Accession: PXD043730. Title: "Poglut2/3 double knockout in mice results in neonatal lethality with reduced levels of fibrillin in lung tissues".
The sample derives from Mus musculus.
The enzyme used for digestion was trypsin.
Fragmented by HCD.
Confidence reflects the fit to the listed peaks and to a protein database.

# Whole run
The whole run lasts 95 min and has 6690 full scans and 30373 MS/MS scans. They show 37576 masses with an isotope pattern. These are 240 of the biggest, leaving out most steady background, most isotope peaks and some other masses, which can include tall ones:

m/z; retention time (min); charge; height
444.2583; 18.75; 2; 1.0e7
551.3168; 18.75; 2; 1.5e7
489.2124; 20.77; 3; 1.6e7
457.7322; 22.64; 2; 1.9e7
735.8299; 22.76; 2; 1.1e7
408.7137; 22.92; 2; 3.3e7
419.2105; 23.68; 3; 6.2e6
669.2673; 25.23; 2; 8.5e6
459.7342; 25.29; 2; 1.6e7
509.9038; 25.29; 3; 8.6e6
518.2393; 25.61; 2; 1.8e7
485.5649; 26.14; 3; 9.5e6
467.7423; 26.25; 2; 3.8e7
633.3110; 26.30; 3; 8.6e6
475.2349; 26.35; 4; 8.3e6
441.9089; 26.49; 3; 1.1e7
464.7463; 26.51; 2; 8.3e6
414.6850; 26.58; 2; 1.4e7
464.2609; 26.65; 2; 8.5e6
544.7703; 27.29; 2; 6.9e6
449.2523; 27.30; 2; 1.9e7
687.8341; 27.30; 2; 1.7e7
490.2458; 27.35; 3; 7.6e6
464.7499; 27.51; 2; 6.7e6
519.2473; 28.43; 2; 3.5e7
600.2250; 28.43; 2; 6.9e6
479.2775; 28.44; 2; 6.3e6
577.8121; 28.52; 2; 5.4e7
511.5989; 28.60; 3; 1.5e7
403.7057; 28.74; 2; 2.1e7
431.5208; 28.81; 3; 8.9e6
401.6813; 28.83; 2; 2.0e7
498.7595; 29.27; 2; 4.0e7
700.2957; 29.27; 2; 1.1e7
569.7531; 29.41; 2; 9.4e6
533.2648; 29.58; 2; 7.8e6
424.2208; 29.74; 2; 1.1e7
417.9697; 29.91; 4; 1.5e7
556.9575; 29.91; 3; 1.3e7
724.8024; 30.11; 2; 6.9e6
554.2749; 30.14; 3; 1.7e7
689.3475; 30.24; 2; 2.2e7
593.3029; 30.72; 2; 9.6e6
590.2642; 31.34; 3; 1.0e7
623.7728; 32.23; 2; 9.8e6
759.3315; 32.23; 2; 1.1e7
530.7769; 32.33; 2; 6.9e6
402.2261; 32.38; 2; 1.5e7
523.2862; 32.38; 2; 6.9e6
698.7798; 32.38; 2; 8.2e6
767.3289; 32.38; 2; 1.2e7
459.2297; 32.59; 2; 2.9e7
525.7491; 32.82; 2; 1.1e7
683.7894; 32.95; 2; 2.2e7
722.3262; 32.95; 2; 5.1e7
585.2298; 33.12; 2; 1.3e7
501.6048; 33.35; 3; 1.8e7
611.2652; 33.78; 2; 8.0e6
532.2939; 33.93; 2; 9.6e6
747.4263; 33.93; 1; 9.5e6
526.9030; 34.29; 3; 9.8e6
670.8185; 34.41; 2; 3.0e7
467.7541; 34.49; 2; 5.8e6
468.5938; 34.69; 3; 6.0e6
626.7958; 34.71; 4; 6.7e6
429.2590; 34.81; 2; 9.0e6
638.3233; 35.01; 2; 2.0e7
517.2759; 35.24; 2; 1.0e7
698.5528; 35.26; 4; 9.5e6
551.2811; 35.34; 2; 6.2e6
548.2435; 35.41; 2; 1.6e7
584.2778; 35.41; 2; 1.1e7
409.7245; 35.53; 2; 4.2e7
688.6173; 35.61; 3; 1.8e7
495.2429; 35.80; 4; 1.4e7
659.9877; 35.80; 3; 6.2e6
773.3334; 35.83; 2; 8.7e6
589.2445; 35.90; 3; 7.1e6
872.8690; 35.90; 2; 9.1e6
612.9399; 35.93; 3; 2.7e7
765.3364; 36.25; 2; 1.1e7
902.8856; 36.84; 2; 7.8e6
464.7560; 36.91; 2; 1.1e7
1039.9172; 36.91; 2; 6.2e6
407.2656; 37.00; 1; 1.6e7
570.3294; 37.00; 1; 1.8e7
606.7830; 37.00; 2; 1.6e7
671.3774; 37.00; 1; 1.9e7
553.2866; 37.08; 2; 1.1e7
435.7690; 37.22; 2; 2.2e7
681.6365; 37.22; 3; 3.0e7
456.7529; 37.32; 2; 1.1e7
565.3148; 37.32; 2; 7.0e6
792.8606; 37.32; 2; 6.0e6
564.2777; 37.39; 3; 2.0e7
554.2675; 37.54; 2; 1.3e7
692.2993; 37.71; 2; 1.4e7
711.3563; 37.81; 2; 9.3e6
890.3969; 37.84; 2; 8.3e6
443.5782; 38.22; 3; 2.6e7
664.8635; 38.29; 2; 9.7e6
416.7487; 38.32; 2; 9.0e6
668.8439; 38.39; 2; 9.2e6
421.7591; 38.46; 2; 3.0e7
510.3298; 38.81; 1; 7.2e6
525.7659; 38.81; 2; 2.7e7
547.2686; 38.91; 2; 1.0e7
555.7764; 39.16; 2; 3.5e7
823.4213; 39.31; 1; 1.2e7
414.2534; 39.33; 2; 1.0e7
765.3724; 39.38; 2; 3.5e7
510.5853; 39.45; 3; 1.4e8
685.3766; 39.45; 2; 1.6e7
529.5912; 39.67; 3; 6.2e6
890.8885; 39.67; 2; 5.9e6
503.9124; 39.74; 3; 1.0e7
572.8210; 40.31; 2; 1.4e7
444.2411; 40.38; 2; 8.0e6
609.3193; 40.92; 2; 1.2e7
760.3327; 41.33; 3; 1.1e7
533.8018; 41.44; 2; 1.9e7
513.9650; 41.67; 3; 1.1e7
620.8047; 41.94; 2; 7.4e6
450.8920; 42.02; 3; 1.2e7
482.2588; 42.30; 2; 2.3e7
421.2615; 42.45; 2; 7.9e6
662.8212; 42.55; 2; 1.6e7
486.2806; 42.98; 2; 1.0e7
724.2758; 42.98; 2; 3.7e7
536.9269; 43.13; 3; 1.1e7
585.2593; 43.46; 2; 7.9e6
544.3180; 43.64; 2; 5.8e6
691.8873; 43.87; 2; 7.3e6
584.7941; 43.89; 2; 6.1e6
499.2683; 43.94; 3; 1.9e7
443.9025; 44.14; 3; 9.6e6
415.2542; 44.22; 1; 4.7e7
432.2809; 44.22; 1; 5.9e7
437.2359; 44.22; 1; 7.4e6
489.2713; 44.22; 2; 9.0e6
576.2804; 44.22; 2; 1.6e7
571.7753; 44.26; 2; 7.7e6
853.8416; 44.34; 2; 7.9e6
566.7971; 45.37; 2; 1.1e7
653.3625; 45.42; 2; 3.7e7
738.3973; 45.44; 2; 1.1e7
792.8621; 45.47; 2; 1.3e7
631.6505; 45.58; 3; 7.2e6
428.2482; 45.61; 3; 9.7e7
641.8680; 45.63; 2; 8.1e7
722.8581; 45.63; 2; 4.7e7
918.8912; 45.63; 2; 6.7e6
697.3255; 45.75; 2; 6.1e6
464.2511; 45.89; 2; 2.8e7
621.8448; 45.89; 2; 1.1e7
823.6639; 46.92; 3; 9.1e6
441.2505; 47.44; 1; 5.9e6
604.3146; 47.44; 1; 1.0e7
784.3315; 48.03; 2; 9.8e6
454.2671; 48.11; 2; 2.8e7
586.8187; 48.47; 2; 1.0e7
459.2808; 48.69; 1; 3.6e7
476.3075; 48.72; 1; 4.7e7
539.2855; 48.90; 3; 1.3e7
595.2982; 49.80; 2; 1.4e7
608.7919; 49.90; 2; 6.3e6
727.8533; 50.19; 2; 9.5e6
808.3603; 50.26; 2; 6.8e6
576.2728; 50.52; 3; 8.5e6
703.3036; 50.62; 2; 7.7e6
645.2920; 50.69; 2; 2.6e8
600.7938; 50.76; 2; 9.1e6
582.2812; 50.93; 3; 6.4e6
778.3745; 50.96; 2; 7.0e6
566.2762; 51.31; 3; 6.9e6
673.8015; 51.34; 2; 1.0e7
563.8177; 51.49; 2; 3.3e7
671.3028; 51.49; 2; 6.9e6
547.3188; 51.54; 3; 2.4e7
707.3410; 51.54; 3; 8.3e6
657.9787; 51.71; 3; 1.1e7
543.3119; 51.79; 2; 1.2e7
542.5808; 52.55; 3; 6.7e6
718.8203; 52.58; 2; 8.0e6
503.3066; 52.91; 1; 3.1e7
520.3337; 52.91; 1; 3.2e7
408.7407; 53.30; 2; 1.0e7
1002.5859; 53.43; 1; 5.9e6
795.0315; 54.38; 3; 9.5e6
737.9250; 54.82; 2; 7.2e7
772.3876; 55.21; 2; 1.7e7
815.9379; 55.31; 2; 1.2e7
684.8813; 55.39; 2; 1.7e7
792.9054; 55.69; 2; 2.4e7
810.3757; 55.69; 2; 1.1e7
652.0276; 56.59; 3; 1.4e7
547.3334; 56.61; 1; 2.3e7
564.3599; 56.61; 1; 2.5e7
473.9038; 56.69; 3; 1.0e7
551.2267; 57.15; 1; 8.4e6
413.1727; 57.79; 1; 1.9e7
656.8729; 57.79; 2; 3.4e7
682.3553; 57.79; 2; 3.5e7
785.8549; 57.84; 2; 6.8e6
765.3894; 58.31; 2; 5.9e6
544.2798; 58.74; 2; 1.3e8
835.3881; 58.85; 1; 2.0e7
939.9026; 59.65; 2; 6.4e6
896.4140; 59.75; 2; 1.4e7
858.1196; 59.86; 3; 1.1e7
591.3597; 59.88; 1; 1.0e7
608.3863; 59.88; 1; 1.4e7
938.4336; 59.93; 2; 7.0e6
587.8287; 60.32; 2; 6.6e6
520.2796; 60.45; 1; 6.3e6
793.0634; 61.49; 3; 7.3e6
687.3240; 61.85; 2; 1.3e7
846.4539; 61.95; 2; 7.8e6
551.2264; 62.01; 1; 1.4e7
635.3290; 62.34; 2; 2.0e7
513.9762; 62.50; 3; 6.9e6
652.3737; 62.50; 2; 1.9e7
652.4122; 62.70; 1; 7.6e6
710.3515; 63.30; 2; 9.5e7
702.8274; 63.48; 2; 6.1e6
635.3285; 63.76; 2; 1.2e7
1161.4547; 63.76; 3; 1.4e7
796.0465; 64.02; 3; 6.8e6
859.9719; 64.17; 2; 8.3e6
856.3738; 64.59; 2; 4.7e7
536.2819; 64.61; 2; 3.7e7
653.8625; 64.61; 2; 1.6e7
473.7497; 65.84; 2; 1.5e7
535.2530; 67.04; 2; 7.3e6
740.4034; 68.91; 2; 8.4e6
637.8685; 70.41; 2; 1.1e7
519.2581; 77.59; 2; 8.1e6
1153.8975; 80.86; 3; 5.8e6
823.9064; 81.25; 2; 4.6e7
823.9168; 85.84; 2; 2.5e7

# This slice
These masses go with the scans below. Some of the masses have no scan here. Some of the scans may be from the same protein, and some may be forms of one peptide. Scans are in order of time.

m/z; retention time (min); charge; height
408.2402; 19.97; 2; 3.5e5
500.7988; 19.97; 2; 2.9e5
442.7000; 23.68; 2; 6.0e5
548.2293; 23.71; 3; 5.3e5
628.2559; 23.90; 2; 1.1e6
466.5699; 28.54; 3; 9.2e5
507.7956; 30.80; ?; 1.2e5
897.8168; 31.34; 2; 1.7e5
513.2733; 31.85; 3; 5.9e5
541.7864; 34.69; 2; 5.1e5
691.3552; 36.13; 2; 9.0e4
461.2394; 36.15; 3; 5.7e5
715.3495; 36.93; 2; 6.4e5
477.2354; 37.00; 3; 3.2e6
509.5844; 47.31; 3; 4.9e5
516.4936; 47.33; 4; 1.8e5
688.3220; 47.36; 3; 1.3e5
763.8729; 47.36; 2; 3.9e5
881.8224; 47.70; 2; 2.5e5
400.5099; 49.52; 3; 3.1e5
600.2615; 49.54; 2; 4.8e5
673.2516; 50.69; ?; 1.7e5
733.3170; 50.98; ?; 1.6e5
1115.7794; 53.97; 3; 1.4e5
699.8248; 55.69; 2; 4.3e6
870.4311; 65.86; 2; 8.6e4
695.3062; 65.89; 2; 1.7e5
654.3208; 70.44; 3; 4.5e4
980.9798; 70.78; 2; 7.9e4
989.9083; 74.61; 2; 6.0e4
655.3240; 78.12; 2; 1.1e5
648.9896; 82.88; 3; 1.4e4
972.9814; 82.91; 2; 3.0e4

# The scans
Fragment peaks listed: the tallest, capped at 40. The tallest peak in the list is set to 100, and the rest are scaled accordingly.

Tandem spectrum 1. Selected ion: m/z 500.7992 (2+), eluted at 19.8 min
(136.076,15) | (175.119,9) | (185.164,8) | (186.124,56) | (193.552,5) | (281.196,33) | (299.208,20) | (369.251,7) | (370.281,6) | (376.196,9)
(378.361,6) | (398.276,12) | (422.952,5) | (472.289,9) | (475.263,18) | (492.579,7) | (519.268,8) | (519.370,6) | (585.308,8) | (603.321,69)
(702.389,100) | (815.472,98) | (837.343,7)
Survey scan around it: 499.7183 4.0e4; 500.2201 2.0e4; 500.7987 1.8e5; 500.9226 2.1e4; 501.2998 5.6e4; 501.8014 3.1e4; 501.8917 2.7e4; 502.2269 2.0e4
Explained peaks: y1 +R (175.119); y3 +NS (376.196); y4 +V (475.263); y5 +Q (603.321); y6 +V (702.389); y7 +L (815.472); y8++ +K (472.289); b2 +GK (186.124); b3 +L (299.208); b4 +V (398.276); y5-H2O (585.308); b3-H2O (281.196); a4 (370.281)
Candidates:
#1 GKLVQVNSR (99%)

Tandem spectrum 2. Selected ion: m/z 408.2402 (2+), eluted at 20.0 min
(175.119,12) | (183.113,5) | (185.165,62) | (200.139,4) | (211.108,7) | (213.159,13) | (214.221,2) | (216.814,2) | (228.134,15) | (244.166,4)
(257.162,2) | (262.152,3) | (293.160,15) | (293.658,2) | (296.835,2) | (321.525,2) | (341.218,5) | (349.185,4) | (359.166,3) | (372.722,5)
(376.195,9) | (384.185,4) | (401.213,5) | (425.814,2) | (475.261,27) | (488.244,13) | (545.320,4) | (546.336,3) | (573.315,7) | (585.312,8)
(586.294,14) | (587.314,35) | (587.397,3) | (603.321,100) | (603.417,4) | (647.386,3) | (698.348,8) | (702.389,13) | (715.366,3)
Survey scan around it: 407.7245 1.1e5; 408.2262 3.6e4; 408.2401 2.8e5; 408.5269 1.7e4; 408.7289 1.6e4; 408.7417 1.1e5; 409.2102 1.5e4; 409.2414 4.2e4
Against scan 1, the neutral mass is about 185.12 Da lighter. Recurring here: that scan's y1, y3, y4, y5 and y6. Shifted by that mass: scan 1's b4 to 213.159 (b2 here).
Explained peaks: y1 +R (175.119); y2 +S (262.152); y3 +N (376.195); y4 +V (475.261); y5 +Q (603.321); y6 +V (702.389); b2 +LV (213.159); b3 +Q (341.218); y3-NH3 (359.166); y5-H2O (585.312); y5-NH3 (586.294); y5-H2O++ (293.160); a2 (185.165); VQ-CO internal (200.139); VQ internal (228.134)
Candidates:
#1 LVQVNSR (99%)

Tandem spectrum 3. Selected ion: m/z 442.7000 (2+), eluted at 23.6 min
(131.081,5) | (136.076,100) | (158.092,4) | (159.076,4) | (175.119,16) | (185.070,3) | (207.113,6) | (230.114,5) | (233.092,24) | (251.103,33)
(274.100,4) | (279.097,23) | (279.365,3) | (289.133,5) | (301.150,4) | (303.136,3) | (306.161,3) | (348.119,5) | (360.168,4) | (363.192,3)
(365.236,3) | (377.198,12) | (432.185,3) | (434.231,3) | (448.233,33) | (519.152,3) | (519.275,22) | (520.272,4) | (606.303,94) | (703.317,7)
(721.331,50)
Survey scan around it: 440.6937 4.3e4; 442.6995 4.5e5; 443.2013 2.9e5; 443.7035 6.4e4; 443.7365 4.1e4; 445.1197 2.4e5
Explained peaks: y1 +R (175.119); y2 +M (306.161); y3 +A (377.198); y4 +A (448.233); y5 +A (519.275); y6 +S (606.303); y7 +D (721.331); b2 +YD (279.097); y1-NH3 (158.092); y2-NH3 (289.133); y3-NH3 (360.168); y7-H2O (703.317); b3-H2O (348.119); a2 (251.103); SA-CO internal (131.081); SA internal (159.076); SAA internal (230.114); SAAA internal (301.150); immonium Y (136.076)
Candidates:
#1 YDSAAAMR (99%)

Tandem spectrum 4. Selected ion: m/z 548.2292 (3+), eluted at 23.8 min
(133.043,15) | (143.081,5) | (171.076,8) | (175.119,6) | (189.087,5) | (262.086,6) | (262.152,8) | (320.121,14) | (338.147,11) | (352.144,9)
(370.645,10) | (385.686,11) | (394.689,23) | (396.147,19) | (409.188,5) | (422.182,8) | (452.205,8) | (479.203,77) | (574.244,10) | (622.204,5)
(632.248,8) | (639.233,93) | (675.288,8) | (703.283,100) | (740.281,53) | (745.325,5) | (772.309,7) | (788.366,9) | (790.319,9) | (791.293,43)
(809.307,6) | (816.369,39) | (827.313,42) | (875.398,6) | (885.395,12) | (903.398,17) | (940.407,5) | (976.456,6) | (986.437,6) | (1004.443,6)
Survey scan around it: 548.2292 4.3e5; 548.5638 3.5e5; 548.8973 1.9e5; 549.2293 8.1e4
Explained peaks: y1 +R (175.119); y2 +S (262.152); y3 +C(+57.02) (422.182); y4 +G (479.203); y5 +C(+57.02) (639.233); y5++ (320.121); y6 +T (740.281); y6++ (370.645); y7 +S (827.313); y8 +L (940.407); b5 (574.244); b6 +E (703.283); b6++ (352.144); b7 +L (816.369); b8 +S (903.398); b8++ (452.205); b9 +T (1004.443); y5-NH3 (622.204); y7-H2O (809.307); b8-H2O (885.395); b9-H2O (986.437); a6 (675.288); a8 (875.398); a9 (976.456); ST-H2O internal (171.076); ST internal (189.087); TC(+57.02) internal (262.086); immonium C(cam) (133.043)
Candidates:
#1 AC(+57.02)REGELSTC(+57.02)GC(+57.02)SR (99%)

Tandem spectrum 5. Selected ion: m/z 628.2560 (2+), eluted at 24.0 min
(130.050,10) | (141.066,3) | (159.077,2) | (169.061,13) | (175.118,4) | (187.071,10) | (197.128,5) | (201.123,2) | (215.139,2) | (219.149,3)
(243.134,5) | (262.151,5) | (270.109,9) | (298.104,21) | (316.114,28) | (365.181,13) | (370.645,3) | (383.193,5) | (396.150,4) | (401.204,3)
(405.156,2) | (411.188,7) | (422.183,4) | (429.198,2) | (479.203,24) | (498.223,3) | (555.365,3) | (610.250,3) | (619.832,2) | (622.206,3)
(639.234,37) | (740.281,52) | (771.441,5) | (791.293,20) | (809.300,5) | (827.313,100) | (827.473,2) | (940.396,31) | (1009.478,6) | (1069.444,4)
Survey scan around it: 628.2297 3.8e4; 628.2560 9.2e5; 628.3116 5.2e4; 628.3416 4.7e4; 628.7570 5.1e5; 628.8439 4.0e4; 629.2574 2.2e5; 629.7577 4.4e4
Compared with scan 4, this peptide measures about 387.17 Da lighter. Recurring here: that scan's y2, y3, y4, y5, y6, y6++, y7 and y8. Moved by the same mass: scan 4's b5 to 187.071 (b2 here), b6 to 316.114 (b3 here), b7 to 429.198 (b4 here).
Explained peaks: y1 +R (175.118); y2 +S (262.151); y3 +C(+57.02) (422.183); y4 +G (479.203); y5 +C(+57.02) (639.234); y6 +T (740.281); y6++ (370.645); y7 +S (827.313); y8 +L (940.396); y9 +E (1069.444); b2 +EG (187.071); b3 +E (316.114); b4 +L (429.198); y3-NH3 (405.156); y5-NH3 (622.206); y7-H2O (809.300); b2-H2O (169.061); b3-H2O (298.104); b4-H2O (411.188); b5-H2O (498.223); a2 (159.077); a4 (401.204); LS internal (201.123); EL-CO internal (215.139); EL internal (243.134)
Candidates:
#1 EGELSTC(+57.02)GC(+57.02)SR (99%)

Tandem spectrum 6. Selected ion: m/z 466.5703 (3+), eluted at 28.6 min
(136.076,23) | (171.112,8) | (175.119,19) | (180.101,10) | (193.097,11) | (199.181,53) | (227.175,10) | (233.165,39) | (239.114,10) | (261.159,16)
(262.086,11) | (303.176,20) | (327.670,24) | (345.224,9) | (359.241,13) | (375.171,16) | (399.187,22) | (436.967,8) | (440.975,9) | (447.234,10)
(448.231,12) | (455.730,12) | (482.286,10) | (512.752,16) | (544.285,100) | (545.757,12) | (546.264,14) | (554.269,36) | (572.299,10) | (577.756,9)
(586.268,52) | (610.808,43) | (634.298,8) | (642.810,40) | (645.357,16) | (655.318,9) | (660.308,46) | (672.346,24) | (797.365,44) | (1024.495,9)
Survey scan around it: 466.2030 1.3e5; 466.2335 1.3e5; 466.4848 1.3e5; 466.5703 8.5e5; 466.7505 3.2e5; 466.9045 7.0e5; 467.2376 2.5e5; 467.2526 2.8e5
Explained peaks: y1 +R (175.119); y3 +AG (303.176); y5 +NE (546.264); y6 +N (660.308); y7 +H (797.365); y7++ (399.187); y8++ +L (455.730); y9 +N (1024.495); y9++ (512.752); y10++ +M(+15.99) (586.268); y11++ +L (642.810); b2 +IL (227.175); y10-CH4SO++ (554.269); y10-NH3++ (577.756); y11-CH4SO++ (610.808); y11-NH3++ (634.298); a2 (199.181); M(+15.99)N internal (262.086); LM(+15.99)N internal (375.171)
Candidates:
#1 ILM(+15.99)NLHNNEAGR (99%)

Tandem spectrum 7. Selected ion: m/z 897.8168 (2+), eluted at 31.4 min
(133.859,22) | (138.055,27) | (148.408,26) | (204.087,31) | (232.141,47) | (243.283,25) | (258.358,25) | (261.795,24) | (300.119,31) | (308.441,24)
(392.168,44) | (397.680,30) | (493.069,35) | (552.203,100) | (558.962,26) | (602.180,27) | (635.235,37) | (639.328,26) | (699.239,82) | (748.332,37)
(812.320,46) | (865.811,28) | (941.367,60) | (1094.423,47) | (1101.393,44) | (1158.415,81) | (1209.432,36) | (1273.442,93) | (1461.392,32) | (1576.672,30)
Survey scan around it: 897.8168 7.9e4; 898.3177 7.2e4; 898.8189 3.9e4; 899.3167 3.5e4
Explained peaks: y2 +GR (232.141); y3 +C(+57.02) (392.168); y4 +C(+57.02) (552.203); y5 +M(+15.99) (699.239); y6 +L (812.320); y7 +E (941.367); y8 +C(+57.02) (1101.393); y9 +G (1158.415); y10 +D (1273.442); y5-CH4SO (635.235); y9-CH4SO (1094.423); b3-H2O (300.119); precursor-CH4SO++ (865.811)
Candidates:
#1 TSEGM(+15.99)DGC(+57.02)ELM(+15.99)C(+57.02)C(+57.02)GR (99%)

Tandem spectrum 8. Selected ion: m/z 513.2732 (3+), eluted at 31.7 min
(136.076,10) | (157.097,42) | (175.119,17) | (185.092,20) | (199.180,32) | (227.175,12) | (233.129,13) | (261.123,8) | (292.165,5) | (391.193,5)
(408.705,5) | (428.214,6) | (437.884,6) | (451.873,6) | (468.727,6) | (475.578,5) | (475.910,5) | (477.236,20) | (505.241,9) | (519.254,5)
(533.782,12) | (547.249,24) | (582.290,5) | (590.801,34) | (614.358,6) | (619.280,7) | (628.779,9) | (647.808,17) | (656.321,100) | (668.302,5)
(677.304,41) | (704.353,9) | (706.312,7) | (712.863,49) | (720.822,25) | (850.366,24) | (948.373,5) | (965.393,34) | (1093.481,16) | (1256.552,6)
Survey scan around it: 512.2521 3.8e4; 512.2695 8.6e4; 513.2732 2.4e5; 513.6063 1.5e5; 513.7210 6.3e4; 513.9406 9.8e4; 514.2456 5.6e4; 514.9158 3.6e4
Against scan 6, the neutral mass is about 140.11 Da heavier. The peaks in common include that scan's b2 and y1. Moved by the same mass, divided by the ion's charge: that scan's y10++ to 656.321 (y11++ here), y11++ to 712.863 (y12++ here).
Explained peaks: y1 +R (175.119); y7++ (408.705); y8++ +H (477.236); y9++ +L (533.782); y10++ +N (590.801); y11++ +M (656.321); y11+++ (437.884); y12++ +L (712.863); y12+++ (475.578); b2 +IL (227.175); y8-NH3++ (468.727); y10-NH3++ (582.290); y11-NH3++ (647.808); y12-NH3++ (704.353); a2 (199.180); y12+++ iso1 (475.910)
Candidates:
#1 ILMNLHNNEAGRR (99%)

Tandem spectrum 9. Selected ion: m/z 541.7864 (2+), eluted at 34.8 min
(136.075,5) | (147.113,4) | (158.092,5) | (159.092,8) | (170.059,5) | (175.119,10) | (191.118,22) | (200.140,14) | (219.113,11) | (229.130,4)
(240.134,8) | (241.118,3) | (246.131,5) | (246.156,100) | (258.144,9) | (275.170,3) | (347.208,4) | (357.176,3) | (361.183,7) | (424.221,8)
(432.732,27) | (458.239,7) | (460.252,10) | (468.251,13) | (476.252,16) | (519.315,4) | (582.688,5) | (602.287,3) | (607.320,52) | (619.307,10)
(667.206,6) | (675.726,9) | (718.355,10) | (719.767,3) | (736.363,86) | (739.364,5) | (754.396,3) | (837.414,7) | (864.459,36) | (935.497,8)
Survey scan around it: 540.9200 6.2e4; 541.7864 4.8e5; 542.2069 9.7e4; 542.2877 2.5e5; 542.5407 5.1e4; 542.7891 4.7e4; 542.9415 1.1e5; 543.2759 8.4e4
Explained peaks: y1 +R (175.119); y2 +A (246.156); y3 +D (361.183); y4 +V (460.252); y5 +F (607.320); y6 +E (736.363); y7 +K (864.459); y7++ (432.732); y8 +A (935.497); y8++ (468.251); b2 +FA (219.113); b3 +K (347.208); b4 +E (476.252); b7 +FVD (837.414); y1-NH3 (158.092); y2-NH3 (229.130); y6-H2O (718.355); y7-NH3++ (424.221); b4-H2O (458.239); a2 (191.118); AK internal (200.140); KE-H2O internal (240.134); KE internal (258.144)
Candidates:
#1 FAKEFVDAR (99%)

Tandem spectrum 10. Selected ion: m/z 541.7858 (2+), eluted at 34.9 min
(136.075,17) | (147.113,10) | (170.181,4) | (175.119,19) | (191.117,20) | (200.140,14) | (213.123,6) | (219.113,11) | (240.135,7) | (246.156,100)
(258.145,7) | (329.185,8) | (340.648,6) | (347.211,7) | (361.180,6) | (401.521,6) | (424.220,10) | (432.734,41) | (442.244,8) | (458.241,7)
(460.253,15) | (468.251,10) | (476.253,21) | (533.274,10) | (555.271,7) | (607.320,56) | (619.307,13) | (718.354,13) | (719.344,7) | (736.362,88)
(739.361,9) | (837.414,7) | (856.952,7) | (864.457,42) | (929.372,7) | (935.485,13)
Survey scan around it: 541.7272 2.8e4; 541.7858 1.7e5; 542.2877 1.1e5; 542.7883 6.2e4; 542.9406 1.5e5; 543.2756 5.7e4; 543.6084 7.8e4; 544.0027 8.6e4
Same precursor as scan 9 and at about the same time. Recurring here: that scan's y2, y3, y4, y5, y6, y7, y7++ and y8++.
Explained peaks: y1 +R (175.119); y2 +A (246.156); y3 +D (361.180); y4 +V (460.253); y5 +F (607.320); y6 +E (736.362); y7 +K (864.457); y7++ (432.734); y8++ +A (468.251); b2 +FA (219.113); b3 +K (347.211); b4 +E (476.253); b7 +FVD (837.414); y4-H2O (442.244); y6-H2O (718.354); y7-NH3++ (424.220); b4-H2O (458.241); a2 (191.117); precursor-NH3++ (533.274); AK internal (200.140); KE-H2O internal (240.135); KE internal (258.145)
Candidates:
#1 FAKEFVDAR (99%)

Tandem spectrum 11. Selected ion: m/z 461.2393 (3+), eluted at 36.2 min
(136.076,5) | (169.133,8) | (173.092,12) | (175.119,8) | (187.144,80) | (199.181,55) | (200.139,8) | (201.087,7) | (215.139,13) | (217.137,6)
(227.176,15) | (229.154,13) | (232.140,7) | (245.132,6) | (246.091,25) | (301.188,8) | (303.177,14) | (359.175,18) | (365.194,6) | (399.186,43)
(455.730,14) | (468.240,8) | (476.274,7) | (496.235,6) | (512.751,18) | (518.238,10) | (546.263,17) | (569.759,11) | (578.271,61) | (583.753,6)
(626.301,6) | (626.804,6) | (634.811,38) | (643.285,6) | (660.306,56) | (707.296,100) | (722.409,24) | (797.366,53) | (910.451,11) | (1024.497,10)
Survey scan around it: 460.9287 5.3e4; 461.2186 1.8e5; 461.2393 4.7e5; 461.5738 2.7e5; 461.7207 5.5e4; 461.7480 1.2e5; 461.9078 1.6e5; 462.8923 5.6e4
Relative to scan 6, the neutral mass is about 15.99 Da lighter. Recurring here: scan 6's y3, y5, y6, y7, y7++, y8++, y9 and y9++. Moved by the same mass, divided by the ion's charge: scan 6's y10++ to 578.271, y11++ to 634.811.
Explained peaks: y1 +R (175.119); y2 +G (232.140); y3 +A (303.177); y5 +NE (546.263); y6 +N (660.306); y7 +H (797.366); y7++ (399.186); y8 +L (910.451); y8++ (455.730); y9 +N (1024.497); y9++ (512.751); y10++ +M (578.271); y11++ +L (634.811); b2 +IL (227.176); b6 (722.409); y6-NH3 (643.285); y10-NH3++ (569.759); y11-NH3++ (626.301); a2 (199.181); EA-CO internal (173.092); EA internal (201.087); LM-CO internal (217.137); LM internal (245.132); MN internal (246.091); LMN internal (359.175); NLH internal (365.194); MNLH internal (496.235); y11-NH3++ iso1 (626.804)
Candidates:
#1 ILMNLHNNEAGR (99%)

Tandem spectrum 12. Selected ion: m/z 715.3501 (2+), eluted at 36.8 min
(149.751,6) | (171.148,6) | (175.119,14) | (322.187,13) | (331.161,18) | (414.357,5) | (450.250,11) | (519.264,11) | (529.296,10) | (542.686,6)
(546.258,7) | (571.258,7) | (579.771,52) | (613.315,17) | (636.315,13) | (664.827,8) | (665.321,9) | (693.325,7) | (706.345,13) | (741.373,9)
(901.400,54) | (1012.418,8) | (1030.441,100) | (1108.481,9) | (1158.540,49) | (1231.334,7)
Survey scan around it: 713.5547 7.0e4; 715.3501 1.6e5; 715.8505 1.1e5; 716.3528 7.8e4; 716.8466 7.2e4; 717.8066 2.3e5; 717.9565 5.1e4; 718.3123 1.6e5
Explained peaks: y1 +R (175.119); y2 +F (322.187); y3 +Q (450.250); y4 +Y (613.315); y5 +Q (741.373); y6 +C(+57.02) (901.400); y7 +E (1030.441); y8 +K (1158.540); y8++ (579.771); y9++ +I (636.315); y10++ +G (664.827); b5 (529.296); y7-H2O (1012.418); y8-NH3++ (571.258); precursor-H2O++ (706.345)
Candidates:
#1 TGIKEC(+57.02)QYQFR (99%)

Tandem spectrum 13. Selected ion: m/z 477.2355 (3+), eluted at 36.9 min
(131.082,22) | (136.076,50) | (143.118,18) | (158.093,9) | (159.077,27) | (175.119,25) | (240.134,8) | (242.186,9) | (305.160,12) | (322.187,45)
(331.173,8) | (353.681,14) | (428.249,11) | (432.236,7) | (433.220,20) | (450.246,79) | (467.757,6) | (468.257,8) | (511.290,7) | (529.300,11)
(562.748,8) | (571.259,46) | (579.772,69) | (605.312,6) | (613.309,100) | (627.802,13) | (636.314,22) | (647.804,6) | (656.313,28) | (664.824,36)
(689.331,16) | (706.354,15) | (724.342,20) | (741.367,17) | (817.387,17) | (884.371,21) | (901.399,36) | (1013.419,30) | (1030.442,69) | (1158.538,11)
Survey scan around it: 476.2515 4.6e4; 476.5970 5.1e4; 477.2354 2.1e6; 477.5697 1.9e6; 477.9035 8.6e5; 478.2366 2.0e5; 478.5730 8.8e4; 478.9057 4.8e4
Same neutral mass as scan 12, at another charge and at about the same time. Recurring here: that scan's y4, y5, y6, y7, y8, y8++, y9++ and y10++.
Explained peaks: y1 +R (175.119); y2 +F (322.187); y3 +Q (450.246); y4 +Y (613.309); y5 +Q (741.367); y6 +C(+57.02) (901.399); y7 +E (1030.442); y8 +K (1158.538); y8++ (579.772); y9++ +I (636.314); y10++ +G (664.824); b2 +TG (159.077); b5 +IKE (529.300); b6 +C(+57.02) (689.331); b7 +Q (817.387); y1-NH3 (158.093); y2-NH3 (305.160); y3-H2O (432.236); y3-NH3 (433.220); y5-NH3 (724.342); y6-NH3 (884.371); y7-NH3 (1013.419); y8-NH3++ (571.259); y9-NH3++ (627.802); y10-NH3++ (656.313); b5-H2O (511.290); a2 (131.082); IK internal (242.186); GIKE internal (428.249); immonium Y (136.076)
Candidates:
#1 TGIKEC(+57.02)QYQFR (99%)

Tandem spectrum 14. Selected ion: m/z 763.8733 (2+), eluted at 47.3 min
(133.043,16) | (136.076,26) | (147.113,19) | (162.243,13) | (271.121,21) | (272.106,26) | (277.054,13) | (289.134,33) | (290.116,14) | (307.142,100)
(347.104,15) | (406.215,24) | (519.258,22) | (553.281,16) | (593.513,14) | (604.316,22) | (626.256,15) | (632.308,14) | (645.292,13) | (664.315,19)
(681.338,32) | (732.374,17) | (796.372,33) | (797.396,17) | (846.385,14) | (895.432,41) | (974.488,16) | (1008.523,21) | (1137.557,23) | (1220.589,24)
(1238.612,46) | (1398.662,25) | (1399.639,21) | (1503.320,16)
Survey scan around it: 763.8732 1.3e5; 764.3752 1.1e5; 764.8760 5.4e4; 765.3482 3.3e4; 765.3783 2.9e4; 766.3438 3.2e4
Explained peaks: y1 +K (147.113); y2 +C(+57.02) (307.142); y3 +V (406.215); y4 +F (553.281); y5 +Q (681.338); y6 +D (796.372); y7 +V (895.432); y8 +I (1008.523); y9 +E (1137.557); y10 +T (1238.612); y11 +C(+57.02) (1398.662); b2 +KC(+57.02) (289.134); b5 +TEI (632.308); b10 (1220.589); y2-NH3 (290.116); y5-NH3 (664.315); b2-H2O (271.121); b2-NH3 (272.106); a5 (604.316); immonium C(cam) (133.043)
Candidates:
#1 KC(+57.02)TEIVDQFVC(+57.02)K (99%)

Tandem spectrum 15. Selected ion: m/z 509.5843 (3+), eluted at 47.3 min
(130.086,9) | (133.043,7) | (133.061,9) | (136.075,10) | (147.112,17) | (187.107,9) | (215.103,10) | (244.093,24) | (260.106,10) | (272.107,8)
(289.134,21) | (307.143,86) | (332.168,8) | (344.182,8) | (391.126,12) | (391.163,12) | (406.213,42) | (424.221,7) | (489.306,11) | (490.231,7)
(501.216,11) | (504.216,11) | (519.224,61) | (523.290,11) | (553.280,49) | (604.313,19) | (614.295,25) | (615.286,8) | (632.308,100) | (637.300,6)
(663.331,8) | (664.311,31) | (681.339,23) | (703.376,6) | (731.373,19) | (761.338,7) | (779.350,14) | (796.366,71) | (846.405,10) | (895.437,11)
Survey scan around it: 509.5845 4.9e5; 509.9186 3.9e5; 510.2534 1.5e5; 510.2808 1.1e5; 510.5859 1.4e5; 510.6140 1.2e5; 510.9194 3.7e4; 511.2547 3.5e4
Same neutral mass as scan 14, at another charge and at about the same time. Shared peaks include that scan's b5, y1, y2, y3, y4, y5, y6 and y7.
Explained peaks: y1 +K (147.112); y2 +C(+57.02) (307.143); y3 +V (406.213); y4 +F (553.280); y5 +Q (681.339); y6 +D (796.366); y7 +V (895.437); b2 +KC(+57.02) (289.134); b4 +TE (519.224); b5 +I (632.308); b6 +V (731.373); b7 +D (846.405); y1-NH3 (130.086); y5-NH3 (664.311); b2-NH3 (272.107); b4-H2O (501.216); b5-H2O (614.295); b5-NH3 (615.286); a5 (604.313); a6 (703.376); VD-CO internal (187.107); VD internal (215.103); DQ internal (244.093); VC(+57.02) internal (260.106); TEI internal (344.182); C(+57.02)TE internal (391.126); DQF internal (391.163); VDQF internal (490.231); C(+57.02)TEI internal (504.216); immonium C(cam) (133.043)
Candidates:
#1 KC(+57.02)TEIVDQFVC(+57.02)K (99%)

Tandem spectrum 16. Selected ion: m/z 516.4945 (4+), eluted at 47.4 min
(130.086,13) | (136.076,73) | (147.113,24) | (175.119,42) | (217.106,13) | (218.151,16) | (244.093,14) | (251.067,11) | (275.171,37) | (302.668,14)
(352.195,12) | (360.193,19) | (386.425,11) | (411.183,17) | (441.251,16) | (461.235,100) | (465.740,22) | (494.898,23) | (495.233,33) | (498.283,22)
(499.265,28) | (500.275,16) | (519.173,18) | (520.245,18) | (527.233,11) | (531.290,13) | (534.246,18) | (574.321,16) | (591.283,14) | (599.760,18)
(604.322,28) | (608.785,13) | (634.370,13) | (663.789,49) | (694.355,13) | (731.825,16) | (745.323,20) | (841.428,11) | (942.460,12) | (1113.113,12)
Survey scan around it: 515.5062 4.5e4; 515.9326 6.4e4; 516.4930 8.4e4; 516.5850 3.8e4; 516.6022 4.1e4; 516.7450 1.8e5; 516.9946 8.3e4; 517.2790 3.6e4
Explained peaks: y1 +K (147.113); y2 +A (218.151); y3 +G (275.171); y5 +GE (461.235); y6 +I (574.321); b3 +LC(+57.02)H (411.183); b8++ (534.246); b9++ +M (599.760); b10++ +Q (663.789); b11++ +Y (745.323); y1-NH3 (130.086); y7-H2O++ (360.193); QD internal (244.093); immonium Y (136.076)
Candidates:
#1 LC(+57.02)HLYQDHMQYIGEGAK (99%)

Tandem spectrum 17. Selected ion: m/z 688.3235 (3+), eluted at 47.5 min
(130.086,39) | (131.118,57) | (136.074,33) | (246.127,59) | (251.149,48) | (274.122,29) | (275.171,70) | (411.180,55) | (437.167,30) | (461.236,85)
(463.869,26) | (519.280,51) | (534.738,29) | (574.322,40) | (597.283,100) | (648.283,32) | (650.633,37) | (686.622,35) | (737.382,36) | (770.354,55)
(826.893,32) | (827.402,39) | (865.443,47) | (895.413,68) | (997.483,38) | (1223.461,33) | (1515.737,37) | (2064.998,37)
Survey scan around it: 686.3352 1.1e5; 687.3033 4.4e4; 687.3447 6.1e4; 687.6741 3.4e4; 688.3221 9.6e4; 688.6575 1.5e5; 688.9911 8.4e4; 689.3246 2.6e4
The same neutral mass as scan 16, at another charge and at about the same time. Recurring here: scan 16's b3, y3, y5 and y6.
Explained peaks: y3 +GAK (275.171); y5 +GE (461.236); y6 +I (574.322); y7 +Y (737.382); y8 +Q (865.443); y13++ (770.354); y14++ +L (826.893); y15++ +H (895.413); y15+++ (597.283); b2 +LC(+57.02) (274.122); b3 +H (411.180); y1-NH3 (130.086); a2 (246.127); HL internal (251.149); immonium Y (136.074); y14++ iso1 (827.402)
Candidates:
#1 LC(+57.02)HLYQDHMQYIGEGAK (99%)

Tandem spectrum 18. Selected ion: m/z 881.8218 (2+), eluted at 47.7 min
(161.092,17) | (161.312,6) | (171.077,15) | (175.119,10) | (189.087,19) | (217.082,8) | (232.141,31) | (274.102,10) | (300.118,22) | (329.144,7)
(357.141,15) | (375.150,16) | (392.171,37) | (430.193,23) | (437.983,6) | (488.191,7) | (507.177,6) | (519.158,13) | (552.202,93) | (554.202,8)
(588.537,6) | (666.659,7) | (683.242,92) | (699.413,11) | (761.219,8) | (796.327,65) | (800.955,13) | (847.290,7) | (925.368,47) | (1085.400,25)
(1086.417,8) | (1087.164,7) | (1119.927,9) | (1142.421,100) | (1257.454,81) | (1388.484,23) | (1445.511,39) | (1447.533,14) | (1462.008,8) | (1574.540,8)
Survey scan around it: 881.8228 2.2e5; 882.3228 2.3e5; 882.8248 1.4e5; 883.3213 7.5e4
Against scan 7, the neutral mass is about 31.99 Da lighter. Recurring here: that scan's y2, y3 and y4.
Explained peaks: y1 +R (175.119); y2 +G (232.141); y3 +C(+57.02) (392.171); y4 +C(+57.02) (552.202); y5 +M (683.242); y6 +L (796.327); y7 +E (925.368); y8 +C(+57.02) (1085.400); y9 +G (1142.421); y10 +D (1257.454); y11 +M (1388.484); y12 +G (1445.511); y13 +E (1574.540); b2 +TS (189.087); b4 +EG (375.150); b2-H2O (171.077); b3-H2O (300.118); b4-H2O (357.141); a2 (161.092); SE internal (217.082); SEG internal (274.102)
Candidates:
#1 TSEGMDGC(+57.02)ELMC(+57.02)C(+57.02)GR (99%)

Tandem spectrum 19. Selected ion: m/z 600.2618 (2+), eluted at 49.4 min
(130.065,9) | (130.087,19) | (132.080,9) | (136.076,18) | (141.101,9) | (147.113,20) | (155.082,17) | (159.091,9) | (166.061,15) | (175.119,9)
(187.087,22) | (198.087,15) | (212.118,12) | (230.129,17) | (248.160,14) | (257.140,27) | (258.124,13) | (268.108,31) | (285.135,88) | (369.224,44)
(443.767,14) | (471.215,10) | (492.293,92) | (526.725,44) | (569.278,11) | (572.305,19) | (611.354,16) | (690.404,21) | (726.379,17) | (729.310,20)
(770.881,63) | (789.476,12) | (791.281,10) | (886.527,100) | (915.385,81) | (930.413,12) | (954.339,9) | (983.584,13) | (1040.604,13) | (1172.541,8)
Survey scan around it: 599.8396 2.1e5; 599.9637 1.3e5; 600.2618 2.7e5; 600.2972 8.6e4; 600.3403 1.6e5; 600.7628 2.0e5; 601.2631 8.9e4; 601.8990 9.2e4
Explained peaks: y1 +K (147.113); y4 +C(+57.02)YV (569.278); y5 +C(+57.02) (729.310); y6 +W (915.385); y7++ +H (526.725); b2 +FH (285.135); b3 +W (471.215); b5 +C(+57.02)C(+57.02) (791.281); b6 +Y (954.339); y1-NH3 (130.087); a2 (257.140); immonium Y (136.076); immonium W (159.091)
Candidates:
#1 FHWC(+57.02)C(+57.02)YVK (99%)

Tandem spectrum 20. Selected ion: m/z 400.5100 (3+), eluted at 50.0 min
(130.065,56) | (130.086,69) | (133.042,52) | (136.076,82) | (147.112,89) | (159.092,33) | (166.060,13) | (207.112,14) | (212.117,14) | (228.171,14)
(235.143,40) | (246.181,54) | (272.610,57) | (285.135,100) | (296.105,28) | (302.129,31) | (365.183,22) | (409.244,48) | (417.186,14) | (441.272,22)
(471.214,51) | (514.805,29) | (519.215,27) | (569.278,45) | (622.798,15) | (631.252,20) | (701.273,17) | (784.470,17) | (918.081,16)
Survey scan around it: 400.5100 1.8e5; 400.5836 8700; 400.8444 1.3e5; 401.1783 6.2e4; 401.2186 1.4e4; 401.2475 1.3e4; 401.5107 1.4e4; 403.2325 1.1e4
Same neutral mass as scan 19, in a different charge state. Recurring here: that scan's b2, b3, y1 and y4.
Explained peaks: y1 +K (147.112); y2 +V (246.181); y3 +Y (409.244); y4 +C(+57.02) (569.278); b2 +FH (285.135); b3 +W (471.214); b4 +C(+57.02) (631.252); y1-NH3 (130.086); y2-H2O (228.171); immonium C(cam) (133.042); immonium Y (136.076); immonium W (159.092)
Candidates:
#1 FHWC(+57.02)C(+57.02)YVK (99%)

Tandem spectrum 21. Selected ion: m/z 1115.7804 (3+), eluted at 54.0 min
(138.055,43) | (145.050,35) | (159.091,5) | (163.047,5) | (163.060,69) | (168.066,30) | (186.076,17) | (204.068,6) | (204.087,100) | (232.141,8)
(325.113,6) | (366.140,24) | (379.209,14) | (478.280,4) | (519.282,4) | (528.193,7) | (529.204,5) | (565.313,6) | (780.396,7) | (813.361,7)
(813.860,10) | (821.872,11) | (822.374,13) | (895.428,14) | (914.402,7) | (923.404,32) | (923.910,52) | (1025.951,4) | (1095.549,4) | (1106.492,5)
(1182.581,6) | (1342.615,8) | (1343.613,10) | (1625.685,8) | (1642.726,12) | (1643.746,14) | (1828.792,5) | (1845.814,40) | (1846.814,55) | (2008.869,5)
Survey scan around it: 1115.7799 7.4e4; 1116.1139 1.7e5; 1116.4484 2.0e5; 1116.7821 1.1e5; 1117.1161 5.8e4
Explained peaks: y2 +GR (232.141); y3 +F (379.209); y4 +V (478.280); y5 +S (565.313); y7 +NT (780.396); y8 +D (895.428); y10 +TV (1095.549); y11 +S (1182.581); y12 +C(+57.02) (1342.615); HexNAc fragment (138.055); HexNAc-2H2O (168.066); HexNAc-H2O (186.076); HexNAc (204.087); HexHexNAc (366.140); Hex2HexNAc (528.193); Y0++ (821.872); Y1++ (923.404); Y0 (1642.726); Y1 (1845.814); immonium W (159.091); Y0++ iso1 (822.374); Y1++ iso1 (923.910); y12 iso1 (1343.613); Y1 iso1 (1846.814)
Candidates:
#1 WNC(+57.02)STVDNTSVFGR and an N-glycan of composition HexNAc2Hex8 (+1702.581 Da), position not fixed by the fragments (90%)

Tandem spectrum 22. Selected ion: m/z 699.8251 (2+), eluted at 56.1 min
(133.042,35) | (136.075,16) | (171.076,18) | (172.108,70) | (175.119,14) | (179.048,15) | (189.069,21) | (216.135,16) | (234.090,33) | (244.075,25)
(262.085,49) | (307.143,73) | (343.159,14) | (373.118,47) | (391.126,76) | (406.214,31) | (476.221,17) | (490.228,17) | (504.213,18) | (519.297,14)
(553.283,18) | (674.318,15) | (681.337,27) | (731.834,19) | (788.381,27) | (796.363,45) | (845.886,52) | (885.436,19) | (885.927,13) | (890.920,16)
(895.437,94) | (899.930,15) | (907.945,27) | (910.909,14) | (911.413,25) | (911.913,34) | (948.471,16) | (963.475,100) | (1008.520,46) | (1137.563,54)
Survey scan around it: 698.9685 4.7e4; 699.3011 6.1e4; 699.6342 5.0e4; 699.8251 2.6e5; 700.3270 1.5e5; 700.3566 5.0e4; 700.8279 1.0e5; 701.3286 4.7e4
Compared with scan 15, this peptide measures about 128.10 Da lighter. Shared peaks include scan 15's y2, y3, y4, y5, y6 and y7. Shifted by that mass: scan 15's b4 to 391.126 (b3 here), b5 to 504.213 (b4 here).
Explained peaks: y2 +C(+57.02)K (307.143); y3 +V (406.214); y4 +F (553.283); y5 +Q (681.337); y6 +D (796.363); y7 +V (895.437); y8 +I (1008.520); y9 +E (1137.563); b2 +C(+57.02)T (262.085); b3 +E (391.126); b4 +I (504.213); b2-H2O (244.075); b3-H2O (373.118); a1 (133.042); a2 (234.090); a4 (476.221); VDQ internal (343.159); VDQF internal (490.228)
Candidates:
#1 C(+57.02)TEIVDQFVC(+57.02)K (99%)

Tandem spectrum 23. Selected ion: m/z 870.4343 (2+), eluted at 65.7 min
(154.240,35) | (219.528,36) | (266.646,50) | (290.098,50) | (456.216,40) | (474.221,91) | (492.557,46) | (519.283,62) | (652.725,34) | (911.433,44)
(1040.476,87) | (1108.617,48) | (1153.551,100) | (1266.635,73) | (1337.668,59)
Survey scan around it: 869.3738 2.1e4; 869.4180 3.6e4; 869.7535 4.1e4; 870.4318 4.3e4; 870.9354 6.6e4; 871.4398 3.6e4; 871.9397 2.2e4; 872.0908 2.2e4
Explained peaks: y9 (1040.476); y10 +L (1153.551); y11 +L (1266.635); y12 +A (1337.668)
Candidates:
#1 NC(+57.02)KALLM(+15.99)SDKDFGPK (80%)

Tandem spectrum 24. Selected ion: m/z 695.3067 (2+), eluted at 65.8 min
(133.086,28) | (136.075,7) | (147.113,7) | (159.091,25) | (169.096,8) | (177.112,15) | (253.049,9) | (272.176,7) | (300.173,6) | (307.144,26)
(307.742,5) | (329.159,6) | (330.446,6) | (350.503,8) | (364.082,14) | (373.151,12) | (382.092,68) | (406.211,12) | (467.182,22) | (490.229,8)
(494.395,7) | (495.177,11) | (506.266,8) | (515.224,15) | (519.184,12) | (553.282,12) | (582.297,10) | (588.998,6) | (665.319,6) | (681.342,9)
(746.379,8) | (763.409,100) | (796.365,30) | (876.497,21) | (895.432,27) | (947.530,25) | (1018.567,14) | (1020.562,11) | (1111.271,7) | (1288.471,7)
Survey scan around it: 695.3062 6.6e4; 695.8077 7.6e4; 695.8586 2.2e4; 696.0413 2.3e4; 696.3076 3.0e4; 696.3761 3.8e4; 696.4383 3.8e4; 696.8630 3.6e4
Relative to scan 22, the neutral mass is about 9.04 Da lighter. Shared peaks include scan 22's y2, y3, y4, y5, y6 and y7. Moved by the same mass: that scan's b2 to 253.049, b3 to 382.092, b4 to 495.177.
Explained peaks: y1 +K (147.113); y2 +C(+57.02) (307.144); y3 +V (406.211); y4 +F (553.282); y5 +Q (681.342); y6 +D (796.365); y7 +V (895.432); b2 +C(+47.98)T (253.049); b3 +E (382.092); b4 +I (495.177); b3-H2O (364.082); a4 (467.182); VDQF internal (490.229)
Candidates:
#1 C(+47.98)TEIVDQFVC(+57.02)K (85%)

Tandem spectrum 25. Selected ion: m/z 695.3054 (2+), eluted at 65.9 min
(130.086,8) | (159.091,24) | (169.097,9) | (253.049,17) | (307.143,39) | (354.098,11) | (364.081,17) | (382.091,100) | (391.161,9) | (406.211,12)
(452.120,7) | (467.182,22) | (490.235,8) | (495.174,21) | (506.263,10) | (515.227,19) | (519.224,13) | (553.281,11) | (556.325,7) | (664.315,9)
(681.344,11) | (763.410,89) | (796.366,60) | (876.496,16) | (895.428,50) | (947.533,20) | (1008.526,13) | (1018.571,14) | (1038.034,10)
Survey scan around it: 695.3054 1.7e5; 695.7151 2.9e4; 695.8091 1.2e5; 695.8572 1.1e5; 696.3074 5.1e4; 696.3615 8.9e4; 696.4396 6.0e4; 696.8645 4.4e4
Same precursor as scan 24 and at about the same time. The peaks in common include that scan's b3, b4, y2, y3, y4, y5, y6 and y7.
Explained peaks: y2 +C(+57.02)K (307.143); y3 +V (406.211); y4 +F (553.281); y5 +Q (681.344); y6 +D (796.366); y7 +V (895.428); y8 +I (1008.526); b2 +C(+47.98)T (253.049); b3 +E (382.091); b4 +I (495.174); y1-NH3 (130.086); y5-NH3 (664.315); b3-H2O (364.081); a3 (354.098); a4 (467.182); DQF internal (391.161)
Candidates:
#1 C(+47.98)TEIVDQFVC(+57.02)K (90%)

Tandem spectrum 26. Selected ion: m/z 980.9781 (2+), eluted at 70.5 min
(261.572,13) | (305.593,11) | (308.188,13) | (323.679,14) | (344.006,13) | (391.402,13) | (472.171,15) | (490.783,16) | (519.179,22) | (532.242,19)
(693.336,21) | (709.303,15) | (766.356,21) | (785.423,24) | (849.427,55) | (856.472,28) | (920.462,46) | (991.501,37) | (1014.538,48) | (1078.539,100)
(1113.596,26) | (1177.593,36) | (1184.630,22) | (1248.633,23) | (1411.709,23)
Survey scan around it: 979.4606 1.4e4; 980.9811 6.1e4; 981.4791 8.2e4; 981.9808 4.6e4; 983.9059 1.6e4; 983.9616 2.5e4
Explained peaks: y6 (693.336); y8 +GV (849.427); y9 +A (920.462); y10 +A (991.501); y11 +S (1078.539); y12 +V (1177.593); y13 +A (1248.633); y14 +Y (1411.709); y8-CH4SO (785.423); y11-CH4SO (1014.538); y12-CH4SO (1113.596); b5-H2O (532.242)
Candidates:
#1 ETAFTYAVSAAGVVNAM(+15.99)SR (90%)

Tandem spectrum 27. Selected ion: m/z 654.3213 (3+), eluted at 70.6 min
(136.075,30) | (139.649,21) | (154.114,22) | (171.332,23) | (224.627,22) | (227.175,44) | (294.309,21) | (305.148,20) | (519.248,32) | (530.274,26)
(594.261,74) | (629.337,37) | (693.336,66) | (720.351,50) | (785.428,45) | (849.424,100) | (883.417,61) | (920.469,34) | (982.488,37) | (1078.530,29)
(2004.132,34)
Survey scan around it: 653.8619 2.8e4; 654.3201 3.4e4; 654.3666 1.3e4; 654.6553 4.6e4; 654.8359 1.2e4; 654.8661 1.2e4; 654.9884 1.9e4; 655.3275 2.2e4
Same neutral mass as scan 26, at another charge and at about the same time. The peaks in common include that scan's y6, y8, y9 and y11.
Explained peaks: y5 (594.261); y6 +V (693.336); y8 +GV (849.424); y9 +A (920.469); y11 +SA (1078.530); b8 (883.417); y6-CH4SO (629.337); y8-CH4SO (785.428); immonium Y (136.075)
Candidates:
#1 ETAFTYAVSAAGVVNAM(+15.99)SR (90%)

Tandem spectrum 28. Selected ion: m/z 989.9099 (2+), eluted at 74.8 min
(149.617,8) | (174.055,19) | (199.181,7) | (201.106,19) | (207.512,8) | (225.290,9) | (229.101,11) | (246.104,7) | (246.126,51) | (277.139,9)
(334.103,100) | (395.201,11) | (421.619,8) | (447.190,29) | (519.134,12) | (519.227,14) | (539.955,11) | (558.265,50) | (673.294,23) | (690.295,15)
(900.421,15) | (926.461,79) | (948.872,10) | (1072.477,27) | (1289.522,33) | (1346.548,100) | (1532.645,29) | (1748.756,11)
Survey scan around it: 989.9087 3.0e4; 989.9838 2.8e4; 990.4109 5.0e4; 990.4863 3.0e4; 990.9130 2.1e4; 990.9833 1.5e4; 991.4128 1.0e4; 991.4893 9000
Explained peaks: y3 +GYR (395.201); y4 +Y (558.265); y5 +D (673.294); y7 +NI (900.421); y9 +GD (1072.477); y11 +GC(+57.02) (1289.522); y12 +G (1346.548); y13 +W (1532.645); b2 +DW(+31.99) (334.103); b3 +L (447.190); b5 +WG (690.295)
Candidates:
#1 DW(+31.99)LWGGC(+57.02)GDNIDYGYR (90%)

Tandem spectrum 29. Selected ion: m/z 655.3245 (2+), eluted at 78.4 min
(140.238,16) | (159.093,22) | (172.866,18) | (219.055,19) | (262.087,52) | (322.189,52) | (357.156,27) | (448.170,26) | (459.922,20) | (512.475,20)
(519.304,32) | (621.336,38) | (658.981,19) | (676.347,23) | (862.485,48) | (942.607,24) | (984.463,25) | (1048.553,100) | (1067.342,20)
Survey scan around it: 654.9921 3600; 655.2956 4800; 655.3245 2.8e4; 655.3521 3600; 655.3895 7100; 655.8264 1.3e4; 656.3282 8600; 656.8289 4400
Explained peaks: y2 +FR (322.189); y5 +LAD (621.336); y7 +LQ (862.485); y8 +W (1048.553); b2 +TC(+57.02) (262.087); b3 +W (448.170); immonium W (159.093)
Candidates:
#1 TC(+57.02)WLQLADFR (90%)

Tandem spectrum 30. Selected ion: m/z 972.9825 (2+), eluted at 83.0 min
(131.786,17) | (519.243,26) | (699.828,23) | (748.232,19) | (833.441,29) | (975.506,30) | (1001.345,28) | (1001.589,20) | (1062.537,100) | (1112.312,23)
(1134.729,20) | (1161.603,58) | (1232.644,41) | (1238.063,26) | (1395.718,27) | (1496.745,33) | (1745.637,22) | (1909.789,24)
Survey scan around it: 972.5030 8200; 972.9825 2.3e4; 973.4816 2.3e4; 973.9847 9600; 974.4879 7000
Relative to scan 26, the neutral mass is about 15.99 Da lighter. Shifted by that mass: scan 26's y8 to 833.441, y10 to 975.506, y11 to 1062.537, y12 to 1161.603, y13 to 1232.644.
Explained peaks: y8 (833.441); y10 +AA (975.506); y11 +S (1062.537); y12 +V (1161.603); y13 +A (1232.644); y14 +Y (1395.718); y15 +T (1496.745)
Candidates:
#1 ETAFTYAVSAAGVVNAMSR (90%)

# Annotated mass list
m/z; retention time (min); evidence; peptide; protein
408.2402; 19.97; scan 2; LVQVNSR; Wnt5a
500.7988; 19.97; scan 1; GKLVQVNSR; Wnt5a
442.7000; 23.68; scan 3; YDSAAAMR; Wnt5a (or a close relative)
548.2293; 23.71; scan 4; AC(+57.02)REGELSTC(+57.02)GC(+57.02)SR; Wnt5a (or a close relative)
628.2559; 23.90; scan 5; EGELSTC(+57.02)GC(+57.02)SR; Wnt5a (or a close relative)
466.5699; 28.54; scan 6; ILM(+15.99)NLHNNEAGR; Wnt5a
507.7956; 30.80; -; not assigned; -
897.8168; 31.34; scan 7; TSEGM(+15.99)DGC(+57.02)ELM(+15.99)C(+57.02)C(+57.02)GR; Wnt5a (or a close relative)
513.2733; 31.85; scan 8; ILMNLHNNEAGRR; Wnt5a
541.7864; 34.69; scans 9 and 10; FAKEFVDAR; Wnt5a (or a close relative)
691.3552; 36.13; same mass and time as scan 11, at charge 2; ILMNLHNNEAGR; Wnt5a
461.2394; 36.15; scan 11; ILMNLHNNEAGR; Wnt5a
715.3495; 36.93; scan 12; TGIKEC(+57.02)QYQFR; Wnt5a
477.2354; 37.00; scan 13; TGIKEC(+57.02)QYQFR; Wnt5a
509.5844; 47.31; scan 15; KC(+57.02)TEIVDQFVC(+57.02)K; Wnt5a
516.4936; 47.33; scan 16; LC(+57.02)HLYQDHMQYIGEGAK; Wnt5a
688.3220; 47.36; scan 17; LC(+57.02)HLYQDHMQYIGEGAK; Wnt5a
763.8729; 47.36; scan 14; KC(+57.02)TEIVDQFVC(+57.02)K; Wnt5a
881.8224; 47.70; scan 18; TSEGMDGC(+57.02)ELMC(+57.02)C(+57.02)GR; Wnt5a (or a close relative)
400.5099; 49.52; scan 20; FHWC(+57.02)C(+57.02)YVK; Wnt5a (or a close relative)
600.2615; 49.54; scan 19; FHWC(+57.02)C(+57.02)YVK; Wnt5a (or a close relative)
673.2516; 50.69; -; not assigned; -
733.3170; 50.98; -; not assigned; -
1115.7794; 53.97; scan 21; WNC(+57.02)STVDNTSVFGR with an N-glycan of composition HexNAc2Hex8 (+1702.581 Da); the site is not settled; Wnt5a (or a close relative)
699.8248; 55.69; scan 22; C(+57.02)TEIVDQFVC(+57.02)K; Wnt5a
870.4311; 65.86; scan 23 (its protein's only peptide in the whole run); NC(+57.02)KALLM(+15.99)SDKDFGPK (uncertain); Bahcc1, if the peptide is right (rests on one peptide)
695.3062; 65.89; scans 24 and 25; C(+47.98)TEIVDQFVC(+57.02)K; Wnt5a
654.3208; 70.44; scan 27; ETAFTYAVSAAGVVNAM(+15.99)SR; Wnt5a
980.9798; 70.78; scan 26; ETAFTYAVSAAGVVNAM(+15.99)SR; Wnt5a
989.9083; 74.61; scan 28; DW(+31.99)LWGGC(+57.02)GDNIDYGYR; Wnt5a
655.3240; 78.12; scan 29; TC(+57.02)WLQLADFR; Wnt5a (or a close relative)
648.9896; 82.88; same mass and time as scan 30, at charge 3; ETAFTYAVSAAGVVNAMSR; Wnt5a
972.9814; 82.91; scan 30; ETAFTYAVSAAGVVNAMSR; Wnt5a

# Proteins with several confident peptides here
- Scans 1, 2, 3, 4, 5, 6, 7, 8, 9, 10, 11, 12, 13, 14, 15, 16, 17, 18, 19, 20, 21, 22, 24, 25, 26, 27, 28, 29 and 30: 18 peptides of Protein Wnt-5a (Wnt5a, P22725). These scans cover residues 82-109, 113-126, 134-166, 176-200, 216-228, 251-260, 270-277, 282-290, 328-342, 359-366 and 369-380 of its 380 residues. 8 of the peptides could also come from a close relative.